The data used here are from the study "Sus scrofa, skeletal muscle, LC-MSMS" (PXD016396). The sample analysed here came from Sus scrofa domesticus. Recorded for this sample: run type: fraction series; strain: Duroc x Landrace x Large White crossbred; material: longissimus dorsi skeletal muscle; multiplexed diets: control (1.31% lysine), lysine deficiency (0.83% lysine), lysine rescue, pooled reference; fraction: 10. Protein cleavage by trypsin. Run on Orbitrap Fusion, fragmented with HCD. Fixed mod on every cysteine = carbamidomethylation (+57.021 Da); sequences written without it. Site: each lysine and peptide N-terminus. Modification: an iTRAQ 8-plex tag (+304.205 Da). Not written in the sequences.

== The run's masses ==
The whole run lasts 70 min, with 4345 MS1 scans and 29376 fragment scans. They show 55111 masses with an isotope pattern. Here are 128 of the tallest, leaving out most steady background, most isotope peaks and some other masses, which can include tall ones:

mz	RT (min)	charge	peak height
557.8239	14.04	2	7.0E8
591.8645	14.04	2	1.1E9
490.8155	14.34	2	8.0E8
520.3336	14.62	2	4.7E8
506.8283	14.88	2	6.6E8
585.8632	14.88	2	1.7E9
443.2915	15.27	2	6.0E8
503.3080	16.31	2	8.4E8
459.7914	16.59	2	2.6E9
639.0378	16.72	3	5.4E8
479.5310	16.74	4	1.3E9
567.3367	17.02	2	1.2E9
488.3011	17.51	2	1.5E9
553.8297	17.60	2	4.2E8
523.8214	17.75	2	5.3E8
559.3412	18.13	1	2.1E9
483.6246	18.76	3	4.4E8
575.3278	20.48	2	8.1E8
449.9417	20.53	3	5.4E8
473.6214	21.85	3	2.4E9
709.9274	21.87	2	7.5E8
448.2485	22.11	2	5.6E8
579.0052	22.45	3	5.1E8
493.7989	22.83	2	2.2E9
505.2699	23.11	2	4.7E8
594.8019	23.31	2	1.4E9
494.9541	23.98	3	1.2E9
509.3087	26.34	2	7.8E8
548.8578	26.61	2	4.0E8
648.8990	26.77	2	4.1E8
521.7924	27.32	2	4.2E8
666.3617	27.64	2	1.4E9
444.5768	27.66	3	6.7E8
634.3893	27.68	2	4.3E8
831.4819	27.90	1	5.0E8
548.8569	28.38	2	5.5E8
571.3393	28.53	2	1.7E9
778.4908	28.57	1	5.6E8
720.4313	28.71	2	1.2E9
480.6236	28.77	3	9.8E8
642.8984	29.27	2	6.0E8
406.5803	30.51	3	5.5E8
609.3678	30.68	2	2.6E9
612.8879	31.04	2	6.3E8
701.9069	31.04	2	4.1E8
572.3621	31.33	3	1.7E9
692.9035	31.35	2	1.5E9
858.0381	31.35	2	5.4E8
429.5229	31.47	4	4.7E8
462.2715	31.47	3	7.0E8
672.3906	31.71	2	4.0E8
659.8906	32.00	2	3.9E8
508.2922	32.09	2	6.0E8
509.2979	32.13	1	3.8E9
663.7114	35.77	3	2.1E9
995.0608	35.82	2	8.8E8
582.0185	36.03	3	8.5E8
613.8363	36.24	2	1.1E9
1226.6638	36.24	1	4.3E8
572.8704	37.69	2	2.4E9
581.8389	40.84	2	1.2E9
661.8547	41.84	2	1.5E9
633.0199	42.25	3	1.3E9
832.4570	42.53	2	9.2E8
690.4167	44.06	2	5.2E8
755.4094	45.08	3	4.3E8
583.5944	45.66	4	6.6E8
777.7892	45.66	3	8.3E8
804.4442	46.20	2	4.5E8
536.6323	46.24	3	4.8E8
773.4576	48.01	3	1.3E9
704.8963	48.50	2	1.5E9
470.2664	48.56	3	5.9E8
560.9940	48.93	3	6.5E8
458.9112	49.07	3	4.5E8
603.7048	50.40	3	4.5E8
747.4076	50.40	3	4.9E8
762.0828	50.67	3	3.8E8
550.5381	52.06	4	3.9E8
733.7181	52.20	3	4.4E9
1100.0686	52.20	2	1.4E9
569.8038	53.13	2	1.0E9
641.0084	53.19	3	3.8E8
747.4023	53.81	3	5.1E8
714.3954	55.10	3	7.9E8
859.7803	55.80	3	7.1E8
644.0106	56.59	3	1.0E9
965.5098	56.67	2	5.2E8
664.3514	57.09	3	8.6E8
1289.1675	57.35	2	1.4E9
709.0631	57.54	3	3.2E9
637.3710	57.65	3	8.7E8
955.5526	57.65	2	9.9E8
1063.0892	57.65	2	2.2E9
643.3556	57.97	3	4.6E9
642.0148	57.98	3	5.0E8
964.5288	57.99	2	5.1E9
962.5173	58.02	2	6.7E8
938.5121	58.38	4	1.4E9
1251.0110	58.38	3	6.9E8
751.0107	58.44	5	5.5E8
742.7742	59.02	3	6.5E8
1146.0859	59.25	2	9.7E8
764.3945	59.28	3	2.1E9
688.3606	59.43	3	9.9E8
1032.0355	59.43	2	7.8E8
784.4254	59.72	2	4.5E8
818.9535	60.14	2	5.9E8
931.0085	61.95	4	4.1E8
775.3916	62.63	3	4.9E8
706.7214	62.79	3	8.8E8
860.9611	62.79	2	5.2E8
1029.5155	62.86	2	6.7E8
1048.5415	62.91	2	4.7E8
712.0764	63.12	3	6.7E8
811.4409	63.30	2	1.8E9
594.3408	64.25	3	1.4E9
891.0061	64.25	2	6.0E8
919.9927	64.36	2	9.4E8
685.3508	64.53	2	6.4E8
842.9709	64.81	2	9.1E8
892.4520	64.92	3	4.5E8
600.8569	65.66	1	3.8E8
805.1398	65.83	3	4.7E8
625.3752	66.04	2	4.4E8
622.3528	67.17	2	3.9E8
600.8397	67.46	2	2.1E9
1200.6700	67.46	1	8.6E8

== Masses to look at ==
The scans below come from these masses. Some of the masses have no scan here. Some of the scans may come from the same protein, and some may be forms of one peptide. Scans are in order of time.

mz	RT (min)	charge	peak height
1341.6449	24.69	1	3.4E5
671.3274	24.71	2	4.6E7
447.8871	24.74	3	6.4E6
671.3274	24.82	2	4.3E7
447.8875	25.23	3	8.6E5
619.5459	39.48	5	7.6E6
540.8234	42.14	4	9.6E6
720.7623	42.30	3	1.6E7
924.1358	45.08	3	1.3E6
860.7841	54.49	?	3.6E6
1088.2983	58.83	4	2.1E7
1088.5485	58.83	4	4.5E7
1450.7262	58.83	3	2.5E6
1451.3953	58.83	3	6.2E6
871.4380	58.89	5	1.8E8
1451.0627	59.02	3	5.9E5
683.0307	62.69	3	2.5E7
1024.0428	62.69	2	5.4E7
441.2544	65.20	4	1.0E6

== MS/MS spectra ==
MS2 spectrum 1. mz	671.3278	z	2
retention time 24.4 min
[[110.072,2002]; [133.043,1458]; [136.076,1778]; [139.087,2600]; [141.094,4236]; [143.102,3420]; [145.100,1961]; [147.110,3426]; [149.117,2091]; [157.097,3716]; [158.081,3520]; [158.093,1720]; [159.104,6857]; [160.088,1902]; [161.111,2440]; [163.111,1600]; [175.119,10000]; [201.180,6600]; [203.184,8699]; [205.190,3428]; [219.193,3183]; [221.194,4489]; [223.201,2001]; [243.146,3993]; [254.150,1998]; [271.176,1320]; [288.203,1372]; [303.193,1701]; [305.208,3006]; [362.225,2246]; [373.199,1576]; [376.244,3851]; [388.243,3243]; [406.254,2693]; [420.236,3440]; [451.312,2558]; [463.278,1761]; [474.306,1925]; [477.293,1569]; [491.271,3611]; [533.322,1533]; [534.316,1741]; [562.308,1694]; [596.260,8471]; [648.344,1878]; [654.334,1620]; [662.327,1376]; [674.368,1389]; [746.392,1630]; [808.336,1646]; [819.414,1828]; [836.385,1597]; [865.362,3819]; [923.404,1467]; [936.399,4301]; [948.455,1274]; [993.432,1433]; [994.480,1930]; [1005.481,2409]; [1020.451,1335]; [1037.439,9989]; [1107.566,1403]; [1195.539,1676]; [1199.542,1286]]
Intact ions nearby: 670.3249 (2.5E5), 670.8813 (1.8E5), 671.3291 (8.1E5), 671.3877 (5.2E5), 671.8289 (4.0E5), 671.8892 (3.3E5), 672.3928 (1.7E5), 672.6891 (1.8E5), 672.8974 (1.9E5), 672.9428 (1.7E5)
Peaks accounted for: Imm-C(cam) (133.043), y1-NH3 (158.093), y1 (175.119), cleaved tag (305.208), b1 (406.254), b2 (477.293), b3 (534.316), y4 (596.260), prec-H2O++ (662.327), b5 (746.392), y6 (808.336), y7 (865.362), y8 (936.399), b7 (1020.451)
Sequence: TAGPDCNFR
ID confidence: 0.99

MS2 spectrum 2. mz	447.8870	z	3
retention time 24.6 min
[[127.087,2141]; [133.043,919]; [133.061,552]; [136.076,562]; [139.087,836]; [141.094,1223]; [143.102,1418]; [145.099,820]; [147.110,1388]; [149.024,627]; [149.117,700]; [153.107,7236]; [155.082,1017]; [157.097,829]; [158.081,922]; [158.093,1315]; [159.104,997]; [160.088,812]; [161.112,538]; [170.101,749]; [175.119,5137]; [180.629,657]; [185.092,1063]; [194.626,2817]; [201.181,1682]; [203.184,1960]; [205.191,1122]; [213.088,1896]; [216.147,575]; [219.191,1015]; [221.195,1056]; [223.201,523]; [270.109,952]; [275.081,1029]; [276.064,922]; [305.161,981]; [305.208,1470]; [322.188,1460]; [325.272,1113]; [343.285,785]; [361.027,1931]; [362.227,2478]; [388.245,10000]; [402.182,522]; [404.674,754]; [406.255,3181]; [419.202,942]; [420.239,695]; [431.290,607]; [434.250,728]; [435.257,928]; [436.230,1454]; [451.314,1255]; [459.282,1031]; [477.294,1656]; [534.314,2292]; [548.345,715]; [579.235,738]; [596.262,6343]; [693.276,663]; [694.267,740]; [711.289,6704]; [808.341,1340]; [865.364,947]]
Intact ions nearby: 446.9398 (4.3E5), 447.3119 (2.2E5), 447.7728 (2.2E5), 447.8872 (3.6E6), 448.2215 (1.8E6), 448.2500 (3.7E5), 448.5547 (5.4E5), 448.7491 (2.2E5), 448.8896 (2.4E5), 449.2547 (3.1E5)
Same neutral mass as scan 1, at another charge and at about the same time. Shared peaks include that scan's b2, b3, y1, y4, y6 and y7.
Peaks accounted for: Imm-C(cam) (133.043), y1-NH3 (158.093), y1 (175.119), internal GPD (270.109), y2-NH3 (305.161), y2 (322.188), y6++ (404.674), y3-NH3 (419.202), y3 (436.230), b2-H2O (459.282), b2 (477.294), b3 (534.314), y4-NH3 (579.235), y4 (596.262), y5-H2O (693.276), y5-NH3 (694.267), y5 (711.289), y6 (808.341), y7 (865.364)
Sequence: TAGPDCNFR
ID confidence: 0.99

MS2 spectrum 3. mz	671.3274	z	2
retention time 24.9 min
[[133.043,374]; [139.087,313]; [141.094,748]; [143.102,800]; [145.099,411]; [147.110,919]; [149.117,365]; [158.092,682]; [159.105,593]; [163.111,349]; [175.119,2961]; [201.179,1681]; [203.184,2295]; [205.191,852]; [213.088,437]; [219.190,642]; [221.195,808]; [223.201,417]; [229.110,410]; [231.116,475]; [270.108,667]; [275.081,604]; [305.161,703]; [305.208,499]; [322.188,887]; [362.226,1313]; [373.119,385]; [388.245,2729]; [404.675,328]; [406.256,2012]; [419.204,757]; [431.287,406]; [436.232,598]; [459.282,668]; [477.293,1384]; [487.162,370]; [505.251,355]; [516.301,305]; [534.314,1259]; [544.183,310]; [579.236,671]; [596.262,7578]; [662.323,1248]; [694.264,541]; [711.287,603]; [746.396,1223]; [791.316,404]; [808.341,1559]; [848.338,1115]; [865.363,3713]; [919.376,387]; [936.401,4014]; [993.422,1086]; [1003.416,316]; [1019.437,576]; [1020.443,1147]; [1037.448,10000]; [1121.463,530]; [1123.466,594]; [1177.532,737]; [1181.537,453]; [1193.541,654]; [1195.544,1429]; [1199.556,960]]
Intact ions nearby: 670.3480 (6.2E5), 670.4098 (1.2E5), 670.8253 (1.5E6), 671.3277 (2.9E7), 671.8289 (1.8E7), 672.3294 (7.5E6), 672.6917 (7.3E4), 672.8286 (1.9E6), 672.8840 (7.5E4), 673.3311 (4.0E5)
Same precursor as scan 1 and at about the same time. Shared peaks include scan 1's b2, b3, b5, y1, y4, y6, y7 and y8.
Peaks accounted for: Imm-C(cam) (133.043), y1-NH3 (158.092), y1 (175.119), internal PD (213.088), internal GPD (270.108), internal CN (275.081), y2-NH3 (305.161), y2 (322.188), internal PDC (373.119), y6++ (404.675), y3-NH3 (419.204), y3 (436.232), b2 (477.293), internal PDCN (487.162), b3 (534.314), y4-NH3 (579.236), y4 (596.262), prec-H2O++ (662.323), y5-NH3 (694.264), y5 (711.287), b5 (746.396), y6-NH3 (791.316), y6 (808.341), y7-NH3 (848.338), y7 (865.363), y8-NH3 (919.376), y8 (936.401)
Sequence: TAGPDCNFR
ID confidence: 0.99

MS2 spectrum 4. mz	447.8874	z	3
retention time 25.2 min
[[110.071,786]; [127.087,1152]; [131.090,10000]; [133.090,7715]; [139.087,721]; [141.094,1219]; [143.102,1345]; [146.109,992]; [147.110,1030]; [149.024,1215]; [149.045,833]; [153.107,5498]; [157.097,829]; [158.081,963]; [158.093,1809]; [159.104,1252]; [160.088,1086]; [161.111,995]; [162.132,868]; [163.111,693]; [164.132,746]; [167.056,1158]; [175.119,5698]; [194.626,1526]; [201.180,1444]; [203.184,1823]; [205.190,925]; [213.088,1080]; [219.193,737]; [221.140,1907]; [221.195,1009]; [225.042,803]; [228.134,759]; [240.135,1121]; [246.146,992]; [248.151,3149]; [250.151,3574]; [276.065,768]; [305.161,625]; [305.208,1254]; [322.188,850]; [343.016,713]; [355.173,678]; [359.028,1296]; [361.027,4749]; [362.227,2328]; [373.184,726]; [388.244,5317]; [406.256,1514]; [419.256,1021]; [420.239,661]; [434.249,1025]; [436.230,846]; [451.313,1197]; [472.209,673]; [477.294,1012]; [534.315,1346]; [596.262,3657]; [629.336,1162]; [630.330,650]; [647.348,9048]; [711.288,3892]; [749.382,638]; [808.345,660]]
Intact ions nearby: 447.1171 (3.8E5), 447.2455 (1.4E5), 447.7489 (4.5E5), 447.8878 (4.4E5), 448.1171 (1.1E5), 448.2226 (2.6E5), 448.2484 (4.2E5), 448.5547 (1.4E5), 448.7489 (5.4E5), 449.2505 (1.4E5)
Same neutral mass as scan 3, at another charge and at about the same time. Recurring here: scan 3's b2, b3, y1, y2, y3, y4, y5 and y6.
Peaks accounted for: y1-NH3 (158.093), y1 (175.119), y2-NH3 (305.161), y2 (322.188), b1 (406.256), y3 (436.230), b2 (477.294), b3 (534.315), y4 (596.262), y5 (711.288), y6 (808.345)
Sequence: TAGPDCNFR
ID confidence: 0.99

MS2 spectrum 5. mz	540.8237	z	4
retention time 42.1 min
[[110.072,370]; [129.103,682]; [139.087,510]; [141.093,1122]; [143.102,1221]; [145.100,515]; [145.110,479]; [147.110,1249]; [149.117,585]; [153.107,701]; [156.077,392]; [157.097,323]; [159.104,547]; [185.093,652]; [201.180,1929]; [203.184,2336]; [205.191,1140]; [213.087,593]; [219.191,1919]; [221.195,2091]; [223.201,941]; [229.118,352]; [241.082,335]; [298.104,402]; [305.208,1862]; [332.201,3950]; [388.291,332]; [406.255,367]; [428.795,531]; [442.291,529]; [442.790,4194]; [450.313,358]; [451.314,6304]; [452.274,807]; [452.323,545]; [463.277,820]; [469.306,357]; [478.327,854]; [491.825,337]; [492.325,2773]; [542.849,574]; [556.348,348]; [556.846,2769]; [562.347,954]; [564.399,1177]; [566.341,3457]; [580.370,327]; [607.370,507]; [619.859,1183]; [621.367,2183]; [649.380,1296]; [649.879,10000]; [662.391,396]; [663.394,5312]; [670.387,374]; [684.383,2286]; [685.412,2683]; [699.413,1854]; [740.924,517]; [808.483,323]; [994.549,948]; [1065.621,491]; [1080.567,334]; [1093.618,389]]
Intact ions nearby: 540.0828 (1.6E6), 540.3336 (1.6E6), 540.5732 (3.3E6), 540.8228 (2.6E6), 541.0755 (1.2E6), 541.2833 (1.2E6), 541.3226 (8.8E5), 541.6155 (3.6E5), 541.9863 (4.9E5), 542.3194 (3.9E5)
Peaks accounted for: internal GV-CO (129.103), internal GV (157.097), internal PD-CO (185.093), internal PD (213.087), internal VE (229.118), cleaved tag (305.208), y3++ (332.201), b2++ (442.790), y1 (451.314), b1 (452.274), b3++ (492.325), b4++ (556.846), y2 (566.341), b5++ (621.367), b6++ (649.879), y3 (663.394), b7++ (699.413)
Sequence: FKVEEGVVPDK with an M+1 precursor
ID confidence: 0.99

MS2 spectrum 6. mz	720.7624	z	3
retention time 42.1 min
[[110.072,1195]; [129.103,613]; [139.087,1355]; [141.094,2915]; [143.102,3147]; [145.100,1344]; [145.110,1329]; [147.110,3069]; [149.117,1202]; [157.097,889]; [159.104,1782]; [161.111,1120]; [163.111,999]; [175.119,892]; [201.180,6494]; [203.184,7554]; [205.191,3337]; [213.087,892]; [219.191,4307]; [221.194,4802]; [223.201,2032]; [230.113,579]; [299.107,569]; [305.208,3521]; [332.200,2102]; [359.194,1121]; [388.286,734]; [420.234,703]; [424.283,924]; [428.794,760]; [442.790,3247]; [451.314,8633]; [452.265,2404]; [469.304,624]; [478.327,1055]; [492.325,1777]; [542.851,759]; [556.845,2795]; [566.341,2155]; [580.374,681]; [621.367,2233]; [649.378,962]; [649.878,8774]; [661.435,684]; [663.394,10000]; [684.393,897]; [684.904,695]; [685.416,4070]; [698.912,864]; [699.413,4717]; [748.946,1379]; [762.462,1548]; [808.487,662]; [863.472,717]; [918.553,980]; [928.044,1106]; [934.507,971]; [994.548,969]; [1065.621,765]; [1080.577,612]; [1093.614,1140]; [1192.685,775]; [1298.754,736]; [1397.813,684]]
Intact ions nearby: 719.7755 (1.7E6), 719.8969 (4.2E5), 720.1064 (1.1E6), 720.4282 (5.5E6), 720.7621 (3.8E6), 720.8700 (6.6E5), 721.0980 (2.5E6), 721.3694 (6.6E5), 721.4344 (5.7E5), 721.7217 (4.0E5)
Peaks accounted for: y3++ (332.200), a1 (424.283), b2++ (442.790), y1 (451.314), b3++ (492.325), b4++ (556.845), y2 (566.341), b5++ (621.367), b6++ (649.878), y3 (663.394), b7++ (699.413), b8++ (748.946), y4 (762.462), y6 (918.553), b6 (1298.754), b7 (1397.813)
Sequence: FKVEEGVVPDK with an M+1 precursor
ID confidence: 0.99

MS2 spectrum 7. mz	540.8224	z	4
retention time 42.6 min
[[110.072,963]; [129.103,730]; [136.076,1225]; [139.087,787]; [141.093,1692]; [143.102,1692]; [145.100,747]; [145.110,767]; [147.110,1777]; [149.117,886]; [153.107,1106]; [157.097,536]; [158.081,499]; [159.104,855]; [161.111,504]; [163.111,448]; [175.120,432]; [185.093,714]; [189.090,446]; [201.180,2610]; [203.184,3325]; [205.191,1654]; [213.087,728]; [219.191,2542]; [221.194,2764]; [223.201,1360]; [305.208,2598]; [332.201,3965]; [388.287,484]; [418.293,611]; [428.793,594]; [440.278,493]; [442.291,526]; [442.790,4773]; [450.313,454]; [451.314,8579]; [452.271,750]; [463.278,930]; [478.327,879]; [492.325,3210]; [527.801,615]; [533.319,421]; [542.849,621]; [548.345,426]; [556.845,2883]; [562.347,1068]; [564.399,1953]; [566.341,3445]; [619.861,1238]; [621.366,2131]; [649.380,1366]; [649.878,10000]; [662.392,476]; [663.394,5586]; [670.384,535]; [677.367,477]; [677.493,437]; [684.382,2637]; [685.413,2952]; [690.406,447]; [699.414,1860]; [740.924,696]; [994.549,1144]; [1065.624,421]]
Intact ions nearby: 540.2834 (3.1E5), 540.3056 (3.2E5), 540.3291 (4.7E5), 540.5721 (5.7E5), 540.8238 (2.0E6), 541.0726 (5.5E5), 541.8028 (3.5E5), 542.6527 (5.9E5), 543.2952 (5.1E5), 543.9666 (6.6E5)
Peaks accounted for: internal GV-CO (129.103), internal GV (157.097), internal PD (213.087), y3++ (332.201), b2++ (442.790), y1 (451.314), b3++ (492.325), b4++ (556.845), y2 (566.341), b5++ (621.366), b6++ (649.878), y3 (663.394), b7-H2O++ (690.406), b7++ (699.414)
Sequence: FKVEEGVVPDK with an M+1 precursor
ID confidence: 0.99

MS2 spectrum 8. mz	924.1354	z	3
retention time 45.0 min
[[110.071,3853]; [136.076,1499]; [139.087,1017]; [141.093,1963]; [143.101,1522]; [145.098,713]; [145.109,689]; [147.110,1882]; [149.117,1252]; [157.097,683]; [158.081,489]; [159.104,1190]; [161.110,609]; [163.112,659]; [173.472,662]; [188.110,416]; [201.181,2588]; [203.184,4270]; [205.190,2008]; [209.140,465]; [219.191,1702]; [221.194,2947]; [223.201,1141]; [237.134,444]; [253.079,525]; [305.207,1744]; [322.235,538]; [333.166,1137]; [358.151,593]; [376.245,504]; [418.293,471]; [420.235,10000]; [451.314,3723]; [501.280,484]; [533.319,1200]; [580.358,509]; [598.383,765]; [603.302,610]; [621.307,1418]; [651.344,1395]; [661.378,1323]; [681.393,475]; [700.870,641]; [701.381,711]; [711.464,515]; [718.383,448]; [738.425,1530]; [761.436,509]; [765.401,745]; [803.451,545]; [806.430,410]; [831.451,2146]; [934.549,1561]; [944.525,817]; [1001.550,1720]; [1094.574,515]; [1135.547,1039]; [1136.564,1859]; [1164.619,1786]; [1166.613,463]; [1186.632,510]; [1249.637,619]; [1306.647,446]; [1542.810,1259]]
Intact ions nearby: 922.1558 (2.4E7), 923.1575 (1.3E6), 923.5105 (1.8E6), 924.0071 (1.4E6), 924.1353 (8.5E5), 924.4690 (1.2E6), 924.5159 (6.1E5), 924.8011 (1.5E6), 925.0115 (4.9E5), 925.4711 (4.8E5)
Peaks accounted for: Imm-H (110.071), Imm-Y (136.076), internal VG (157.097), internal HV-CO (209.140), internal HV (237.134), internal GYH (358.151), b1 (420.235), y1 (451.314), y2 (580.358), b4-H2O (603.302), b4 (621.307), b10++ (651.344), y3 (681.393), b11++ (700.870), y4 (738.425), b12++ (765.401), a6 (803.451), b6 (831.451), y6 (934.549), b7 (944.525), b8 (1001.550), y7 (1094.574), b9 (1164.619), y9-CH4SO (1306.647)
Sequence: N(+0.98)GGSPIIGYHVEM(+15.99)CPVGTEK
ID confidence: 0.99

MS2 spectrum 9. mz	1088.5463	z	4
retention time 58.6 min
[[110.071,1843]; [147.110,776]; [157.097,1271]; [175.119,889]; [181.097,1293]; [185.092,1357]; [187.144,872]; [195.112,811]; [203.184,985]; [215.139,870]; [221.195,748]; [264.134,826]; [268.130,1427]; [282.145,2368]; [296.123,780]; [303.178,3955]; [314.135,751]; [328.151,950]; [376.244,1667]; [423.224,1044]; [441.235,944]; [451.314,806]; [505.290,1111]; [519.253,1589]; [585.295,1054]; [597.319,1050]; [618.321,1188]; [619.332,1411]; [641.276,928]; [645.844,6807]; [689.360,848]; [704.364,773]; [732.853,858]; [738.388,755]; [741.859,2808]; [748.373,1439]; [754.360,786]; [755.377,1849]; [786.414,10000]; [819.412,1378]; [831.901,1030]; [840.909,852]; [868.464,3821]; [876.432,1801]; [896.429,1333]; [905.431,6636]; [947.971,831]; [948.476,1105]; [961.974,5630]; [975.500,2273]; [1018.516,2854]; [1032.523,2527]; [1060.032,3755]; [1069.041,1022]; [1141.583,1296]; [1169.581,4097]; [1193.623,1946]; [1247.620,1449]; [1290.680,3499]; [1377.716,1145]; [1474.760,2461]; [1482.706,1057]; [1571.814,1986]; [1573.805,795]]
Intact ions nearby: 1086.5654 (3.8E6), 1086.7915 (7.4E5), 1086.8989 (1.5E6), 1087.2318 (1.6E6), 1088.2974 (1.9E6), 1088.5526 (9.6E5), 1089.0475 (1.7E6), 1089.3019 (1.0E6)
Peaks accounted for: Imm-H (110.071), internal GV (157.097), y1 (175.119), internal PS (185.092), internal LT-CO (187.144), internal PP (195.112), internal LT (215.139), internal SPP-H2O (264.134), internal SPP (282.145), internal PSE-H2O (296.123), y3 (303.178), internal PSE (314.135), internal EPT (328.151), b1 (376.244), internal PPLD (423.224), internal PTEI (441.235), b2 (505.290), y5 (519.253), b9++ (585.295), y11++ (597.319), y6 (618.321), b3 (619.332), internal PSEPTE (641.276), y12++ (645.844), y13++ (689.360), b12-H2O++ (732.853), b12++ (741.859), b4 (748.373), y7 (755.377), y15++ (786.414), b5 (819.412), b14-H2O++ (831.901), b14++ (840.909), y8 (868.464), b6 (876.432), b15-H2O++ (896.429), b15++ (905.431), b16++ (961.974), b7 (975.500), b17++ (1018.516), b8 (1032.523), b18-H2O++ (1060.032), b18++ (1069.041), a9 (1141.583), b9 (1169.581), y11 (1193.623), b21++ (1247.620), y12 (1290.680), y13 (1377.716), y14 (1474.760), b12 (1482.706), y15 (1571.814)
Sequence: AENEAGVGHPSEPTEILTIEDPTSPPSPPLDLHVTDAGR with an M+1 precursor
ID confidence: 0.99

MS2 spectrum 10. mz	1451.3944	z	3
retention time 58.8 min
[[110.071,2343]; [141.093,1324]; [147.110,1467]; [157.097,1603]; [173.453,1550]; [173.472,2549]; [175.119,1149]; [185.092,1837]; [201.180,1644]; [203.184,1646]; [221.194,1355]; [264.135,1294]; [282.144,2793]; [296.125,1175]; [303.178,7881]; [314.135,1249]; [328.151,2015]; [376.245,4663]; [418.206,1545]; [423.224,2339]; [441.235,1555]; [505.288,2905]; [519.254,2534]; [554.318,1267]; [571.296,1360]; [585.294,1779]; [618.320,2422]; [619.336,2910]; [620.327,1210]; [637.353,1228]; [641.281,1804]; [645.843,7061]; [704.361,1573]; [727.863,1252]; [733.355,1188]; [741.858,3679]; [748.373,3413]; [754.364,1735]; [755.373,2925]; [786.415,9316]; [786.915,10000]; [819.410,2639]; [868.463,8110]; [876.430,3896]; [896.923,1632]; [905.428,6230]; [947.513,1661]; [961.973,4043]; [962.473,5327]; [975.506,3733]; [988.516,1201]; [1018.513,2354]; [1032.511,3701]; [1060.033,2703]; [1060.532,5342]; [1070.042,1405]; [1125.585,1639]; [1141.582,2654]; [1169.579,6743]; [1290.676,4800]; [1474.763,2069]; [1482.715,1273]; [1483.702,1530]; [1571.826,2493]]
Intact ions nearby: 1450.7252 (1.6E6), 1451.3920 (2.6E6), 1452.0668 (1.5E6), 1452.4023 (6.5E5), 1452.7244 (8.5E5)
Peaks accounted for: Imm-H (110.071), internal GV (157.097), y1 (175.119), internal PS (185.092), internal SPP-H2O (264.135), internal SPP (282.144), internal PSE-H2O (296.125), y3 (303.178), internal PSE (314.135), internal EPT (328.151), b1 (376.245), y4 (418.206), internal PPLD (423.224), internal PTEI (441.235), b2 (505.288), y5 (519.254), internal PTEIL (554.318), b9++ (585.294), y6 (618.320), b3 (619.336), internal PSEPTE (641.281), y12++ (645.843), b12-NH3++ (733.355), b12++ (741.858), b4 (748.373), y7 (755.373), y15++ (786.415), y15++ isotope (786.915), b5 (819.410), y8 (868.463), b6 (876.430), b15-NH3++ (896.923), b15++ (905.428), a7 (947.513), b16++ (961.973), b16++ isotope (962.473), b7 (975.506), b17++ (1018.513), b8 (1032.511), b18-H2O++ (1060.033), b18-NH3++ (1060.532), b19++ (1125.585), a9 (1141.582), b9 (1169.579), y12 (1290.676), y14 (1474.763), b12 (1482.715), y15 (1571.826)
Sequence: AENEAGVGHPSEPTEILTIEDPTSPPSPPLDLHVTDAGR with an M+2 precursor
ID confidence: 0.99

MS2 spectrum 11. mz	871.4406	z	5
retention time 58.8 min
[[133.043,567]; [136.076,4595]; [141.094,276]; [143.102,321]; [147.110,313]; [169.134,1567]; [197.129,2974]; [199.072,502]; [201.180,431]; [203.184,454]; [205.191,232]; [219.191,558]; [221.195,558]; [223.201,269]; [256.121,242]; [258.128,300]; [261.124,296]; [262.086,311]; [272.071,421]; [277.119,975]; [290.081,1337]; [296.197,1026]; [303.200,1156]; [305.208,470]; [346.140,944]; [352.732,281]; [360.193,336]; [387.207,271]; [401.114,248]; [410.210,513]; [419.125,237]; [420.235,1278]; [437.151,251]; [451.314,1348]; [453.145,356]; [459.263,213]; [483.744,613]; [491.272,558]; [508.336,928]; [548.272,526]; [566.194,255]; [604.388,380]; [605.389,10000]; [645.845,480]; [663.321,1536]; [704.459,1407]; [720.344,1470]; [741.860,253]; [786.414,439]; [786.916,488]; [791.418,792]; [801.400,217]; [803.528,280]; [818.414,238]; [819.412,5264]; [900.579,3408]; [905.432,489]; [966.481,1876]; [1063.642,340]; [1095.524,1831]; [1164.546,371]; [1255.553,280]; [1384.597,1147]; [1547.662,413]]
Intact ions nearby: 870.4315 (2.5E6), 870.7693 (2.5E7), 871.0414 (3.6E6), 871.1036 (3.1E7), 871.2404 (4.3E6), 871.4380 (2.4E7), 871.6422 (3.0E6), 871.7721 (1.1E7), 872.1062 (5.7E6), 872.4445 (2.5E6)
Peaks accounted for: y12++ (645.845), b12++ (741.860), y15++ (786.414), y15++ isotope (786.916), a5 (791.418), b5-H2O (801.400), b5 (819.412), b15++ (905.432)
Sequence: AENEAGVGHPSEPTEILTIEDPTSPPSPPLDLHVTDAGR with an M+3 precursor
ID confidence: 0.60

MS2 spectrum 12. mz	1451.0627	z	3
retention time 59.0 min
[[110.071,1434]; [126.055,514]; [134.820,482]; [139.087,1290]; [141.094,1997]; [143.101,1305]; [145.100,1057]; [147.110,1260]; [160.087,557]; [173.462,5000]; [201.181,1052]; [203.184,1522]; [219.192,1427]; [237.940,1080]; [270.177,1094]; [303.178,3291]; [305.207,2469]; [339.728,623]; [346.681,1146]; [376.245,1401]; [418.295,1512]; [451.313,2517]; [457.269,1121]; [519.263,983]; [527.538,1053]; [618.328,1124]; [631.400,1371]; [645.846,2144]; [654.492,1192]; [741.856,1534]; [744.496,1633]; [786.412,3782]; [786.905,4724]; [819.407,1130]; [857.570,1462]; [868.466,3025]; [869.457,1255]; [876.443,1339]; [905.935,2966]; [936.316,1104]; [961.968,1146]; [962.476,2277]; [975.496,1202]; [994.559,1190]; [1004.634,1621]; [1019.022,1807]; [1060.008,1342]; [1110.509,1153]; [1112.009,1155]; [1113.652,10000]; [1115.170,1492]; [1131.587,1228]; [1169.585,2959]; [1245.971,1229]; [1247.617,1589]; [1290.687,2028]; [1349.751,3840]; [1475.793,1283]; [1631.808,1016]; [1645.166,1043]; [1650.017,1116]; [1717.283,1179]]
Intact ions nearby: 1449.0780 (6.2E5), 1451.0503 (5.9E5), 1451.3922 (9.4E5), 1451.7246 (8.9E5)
Peaks accounted for: Imm-H (110.071), y3 (303.178), b1 (376.245), internal TEIL (457.269), y6 (618.328), y12++ (645.846), b12++ (741.856), y15++ (786.412), b5 (819.407), y8 (868.466), b6 (876.443), b16++ (961.968), b16++ isotope (962.476), b7 (975.496), b9 (1169.585), b21++ (1247.617), y12 (1290.687)
Sequence: AENEAGVGHPSEPTEILTIEDPTSPPSPPLDLHVTDAGR with an M+1 precursor
ID confidence: 0.90

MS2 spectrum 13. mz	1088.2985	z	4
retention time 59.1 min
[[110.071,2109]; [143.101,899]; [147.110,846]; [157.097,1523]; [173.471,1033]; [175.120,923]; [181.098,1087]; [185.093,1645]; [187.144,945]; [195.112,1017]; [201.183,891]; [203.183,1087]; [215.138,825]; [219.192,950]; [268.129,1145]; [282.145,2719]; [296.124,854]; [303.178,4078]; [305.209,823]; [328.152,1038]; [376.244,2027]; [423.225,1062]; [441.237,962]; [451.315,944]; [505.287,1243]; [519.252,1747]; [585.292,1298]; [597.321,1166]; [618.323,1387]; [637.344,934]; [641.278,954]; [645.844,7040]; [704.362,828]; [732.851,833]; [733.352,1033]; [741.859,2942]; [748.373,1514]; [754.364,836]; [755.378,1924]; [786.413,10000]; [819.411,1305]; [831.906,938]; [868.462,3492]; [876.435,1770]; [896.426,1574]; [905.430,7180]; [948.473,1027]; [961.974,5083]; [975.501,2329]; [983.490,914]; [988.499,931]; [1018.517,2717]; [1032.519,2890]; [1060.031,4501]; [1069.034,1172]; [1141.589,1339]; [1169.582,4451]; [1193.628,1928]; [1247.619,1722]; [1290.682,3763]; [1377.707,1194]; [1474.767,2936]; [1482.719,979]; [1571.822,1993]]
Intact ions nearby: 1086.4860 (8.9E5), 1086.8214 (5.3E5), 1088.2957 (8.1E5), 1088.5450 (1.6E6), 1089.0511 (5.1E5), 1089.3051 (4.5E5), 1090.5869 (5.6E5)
Peaks accounted for: Imm-H (110.071), internal GV (157.097), y1 (175.120), internal PS (185.093), internal LT-CO (187.144), internal PP (195.112), internal LT (215.138), internal SPP (282.145), y3 (303.178), internal EPT (328.152), b1 (376.244), internal PPLD (423.225), internal PTEI (441.237), b2 (505.287), y5 (519.252), b9++ (585.292), y11++ (597.321), y6 (618.323), internal PSEPTE (641.278), y12++ (645.844), b12-H2O++ (732.851), b12-NH3++ (733.352), b12++ (741.859), b4 (748.373), y7 (755.378), y15++ (786.413), b5 (819.411), b14-H2O++ (831.906), y8 (868.462), b6 (876.435), b15-H2O++ (896.426), b15++ (905.430), b16++ (961.974), b7 (975.501), y9 (983.490), b17++ (1018.517), b8 (1032.519), b18-H2O++ (1060.031), b18++ (1069.034), a9 (1141.589), b9 (1169.582), y11 (1193.628), b21++ (1247.619), y12 (1290.682), y13 (1377.707), y14 (1474.767), b12 (1482.719), y15 (1571.822)
Sequence: AENEAGVGHPSEPTEILTIEDPTSPPSPPLDLHVTDAGR
ID confidence: 0.99

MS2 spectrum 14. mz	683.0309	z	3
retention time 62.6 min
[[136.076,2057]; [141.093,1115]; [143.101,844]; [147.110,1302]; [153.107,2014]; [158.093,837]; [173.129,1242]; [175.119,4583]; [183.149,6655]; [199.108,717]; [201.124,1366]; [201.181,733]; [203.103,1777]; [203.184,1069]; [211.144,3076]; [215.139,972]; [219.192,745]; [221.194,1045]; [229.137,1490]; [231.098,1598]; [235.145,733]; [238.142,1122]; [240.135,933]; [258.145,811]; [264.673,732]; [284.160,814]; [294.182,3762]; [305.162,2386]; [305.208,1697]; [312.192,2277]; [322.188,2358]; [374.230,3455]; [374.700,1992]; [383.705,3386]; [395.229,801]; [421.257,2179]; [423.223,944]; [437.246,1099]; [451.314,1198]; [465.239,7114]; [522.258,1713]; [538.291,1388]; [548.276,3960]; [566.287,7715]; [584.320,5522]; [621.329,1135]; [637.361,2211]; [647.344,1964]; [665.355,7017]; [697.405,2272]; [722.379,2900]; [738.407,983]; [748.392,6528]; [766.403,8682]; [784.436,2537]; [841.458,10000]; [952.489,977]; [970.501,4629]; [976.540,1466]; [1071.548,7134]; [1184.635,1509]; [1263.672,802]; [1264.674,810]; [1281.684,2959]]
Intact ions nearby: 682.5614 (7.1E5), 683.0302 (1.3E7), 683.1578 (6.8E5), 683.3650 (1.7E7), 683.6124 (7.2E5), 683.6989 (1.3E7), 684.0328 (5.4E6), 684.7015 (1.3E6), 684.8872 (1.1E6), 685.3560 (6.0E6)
Peaks accounted for: Imm-Y (136.076), y1-NH3 (158.093), internal TV-CO (173.129), y1 (175.119), internal PL-CO (183.149), internal TP (199.108), internal TV (201.124), internal TE-CO (203.103), internal PL (211.144), internal LT (215.139), internal TE (231.098), internal GSL-H2O (240.135), internal GSL (258.145), internal TPL-H2O (294.182), y2-NH3 (305.162), internal TPL (312.192), y2 (322.188), y3 (421.257), a1 (437.246), b1 (465.239), a2 (538.291), b2-H2O (548.276), b2 (566.287), y4 (584.320), a3 (637.361), b3-H2O (647.344), b3 (665.355), y5 (697.405), b4-H2O (748.392), b4 (766.403), y6 (784.436), y7 (841.458), y8-H2O (952.489), y8 (970.501), b6 (976.540), y9 (1071.548), y10 (1184.635), y11 (1281.684)
Sequence: CTVTPLTEGSLYVFR
ID confidence: 0.99

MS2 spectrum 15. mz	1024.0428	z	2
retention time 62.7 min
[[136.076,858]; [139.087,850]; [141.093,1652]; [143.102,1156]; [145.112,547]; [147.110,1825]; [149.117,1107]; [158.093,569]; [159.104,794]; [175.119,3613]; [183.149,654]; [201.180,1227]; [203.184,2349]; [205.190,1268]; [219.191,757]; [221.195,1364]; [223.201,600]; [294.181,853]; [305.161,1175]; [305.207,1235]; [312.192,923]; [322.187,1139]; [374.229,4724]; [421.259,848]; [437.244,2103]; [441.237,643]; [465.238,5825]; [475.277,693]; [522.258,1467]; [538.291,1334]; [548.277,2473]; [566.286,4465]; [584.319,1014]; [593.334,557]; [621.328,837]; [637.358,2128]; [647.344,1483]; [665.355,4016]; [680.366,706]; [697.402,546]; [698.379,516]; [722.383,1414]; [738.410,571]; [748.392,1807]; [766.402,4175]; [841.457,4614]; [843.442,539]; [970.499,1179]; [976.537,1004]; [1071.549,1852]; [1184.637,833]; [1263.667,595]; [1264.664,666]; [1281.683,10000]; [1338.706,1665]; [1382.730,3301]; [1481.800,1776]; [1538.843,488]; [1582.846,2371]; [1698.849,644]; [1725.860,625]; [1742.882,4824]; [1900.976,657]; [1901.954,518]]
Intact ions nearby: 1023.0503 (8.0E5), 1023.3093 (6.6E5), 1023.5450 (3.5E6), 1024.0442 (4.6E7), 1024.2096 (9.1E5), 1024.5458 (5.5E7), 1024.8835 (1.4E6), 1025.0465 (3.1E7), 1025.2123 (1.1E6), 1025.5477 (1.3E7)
The same neutral mass as scan 14, at another charge and at about the same time. Recurring here: that scan's y3, y4, y5, y7, y8, y9, y10 and y11.
Peaks accounted for: Imm-Y (136.076), y1-NH3 (158.093), y1 (175.119), internal TPL-H2O (294.181), y2-NH3 (305.161), internal TPL (312.192), y2 (322.187), y3 (421.259), a1 (437.244), internal PLTE (441.237), b1 (465.238), a2 (538.291), b2-H2O (548.277), b2 (566.286), y4 (584.319), a3 (637.358), b3-H2O (647.344), b3 (665.355), y5 (697.402), a4 (738.410), b4-H2O (748.392), b4 (766.402), y7 (841.457), y8 (970.499), b6 (976.537), y9 (1071.549), y10 (1184.637), b9 (1263.667), y11-NH3 (1264.664), y11 (1281.683), y12 (1382.730), y13 (1481.800), y14 (1582.846)
Sequence: CTVTPLTEGSLYVFR
ID confidence: 0.99

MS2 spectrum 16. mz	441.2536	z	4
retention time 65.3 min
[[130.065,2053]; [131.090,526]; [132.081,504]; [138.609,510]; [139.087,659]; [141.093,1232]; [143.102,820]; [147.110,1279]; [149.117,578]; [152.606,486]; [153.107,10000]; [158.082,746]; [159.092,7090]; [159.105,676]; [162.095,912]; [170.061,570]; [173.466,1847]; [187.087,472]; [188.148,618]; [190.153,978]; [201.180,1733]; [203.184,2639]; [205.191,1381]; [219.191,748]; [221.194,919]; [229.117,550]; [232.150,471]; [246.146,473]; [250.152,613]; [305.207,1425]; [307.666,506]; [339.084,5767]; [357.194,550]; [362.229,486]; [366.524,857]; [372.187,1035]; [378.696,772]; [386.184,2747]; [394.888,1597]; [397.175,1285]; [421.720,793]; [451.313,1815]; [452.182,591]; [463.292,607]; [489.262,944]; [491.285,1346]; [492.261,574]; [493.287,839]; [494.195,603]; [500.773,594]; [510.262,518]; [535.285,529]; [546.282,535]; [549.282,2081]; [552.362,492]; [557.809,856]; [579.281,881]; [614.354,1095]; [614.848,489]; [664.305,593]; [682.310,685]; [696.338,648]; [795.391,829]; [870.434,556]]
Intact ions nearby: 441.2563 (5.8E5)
Peaks accounted for: Imm-W (159.092), y1 (451.313), a1 (463.292), b1 (491.285), y2 (552.362), b4 (870.434)
Sequence: WLEVINITK with a calcium ion in place of two protons (+37.947 Da); the site is not settled
ID confidence: 0.45

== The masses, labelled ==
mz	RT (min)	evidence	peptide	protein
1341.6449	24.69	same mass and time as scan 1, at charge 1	TAGPDCNFR	Titin (A0A480SN35)
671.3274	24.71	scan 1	TAGPDCNFR	Titin (A0A480SN35)
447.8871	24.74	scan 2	TAGPDCNFR	Titin (A0A480SN35)
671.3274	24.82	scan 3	TAGPDCNFR	Titin (A0A480SN35)
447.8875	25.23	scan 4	TAGPDCNFR	Titin (A0A480SN35)
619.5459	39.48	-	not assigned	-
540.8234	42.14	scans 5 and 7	FKVEEGVVPDK with an M+1 precursor	Titin (A0A480SN35)
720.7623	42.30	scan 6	FKVEEGVVPDK with an M+1 precursor	Titin (A0A480SN35)
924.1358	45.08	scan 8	N(+0.98)GGSPIIGYHVEM(+15.99)CPVGTEK	Titin (A0A480SN35)
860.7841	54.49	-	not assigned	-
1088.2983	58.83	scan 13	AENEAGVGHPSEPTEILTIEDPTSPPSPPLDLHVTDAGR	Titin (A0A480SN35)
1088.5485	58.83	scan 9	AENEAGVGHPSEPTEILTIEDPTSPPSPPLDLHVTDAGR with an M+1 precursor	Titin (A0A480SN35)
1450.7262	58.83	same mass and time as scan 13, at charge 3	AENEAGVGHPSEPTEILTIEDPTSPPSPPLDLHVTDAGR	Titin (A0A480SN35)
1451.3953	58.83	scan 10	AENEAGVGHPSEPTEILTIEDPTSPPSPPLDLHVTDAGR with an M+2 precursor	Titin (A0A480SN35)
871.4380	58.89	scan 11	AENEAGVGHPSEPTEILTIEDPTSPPSPPLDLHVTDAGR with an M+3 precursor (uncertain)	Titin (A0A480SN35), if the peptide is right
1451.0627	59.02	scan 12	AENEAGVGHPSEPTEILTIEDPTSPPSPPLDLHVTDAGR with an M+1 precursor	Titin (A0A480SN35)
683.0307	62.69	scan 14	CTVTPLTEGSLYVFR	Titin (A0A480SN35)
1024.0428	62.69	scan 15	CTVTPLTEGSLYVFR	Titin (A0A480SN35)
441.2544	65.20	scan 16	WLEVINITK + a calcium ion in place of two protons (+37.947 Da) (site open) (only a guess)	Titin (A0A480SN35), if the peptide is right

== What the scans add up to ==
- Scans 1, 2, 3, 4, 5, 6, 7, 8, 9, 10, 12, 13, 14 and 15: 5 peptides of Titin (A0A480SN35). These scans cover residues 8917-8931, 9011-9019, 9035-9073, 9086-9105 and 9119-9129 of its 28113 residues. Scans 11 and 16 may belong here too.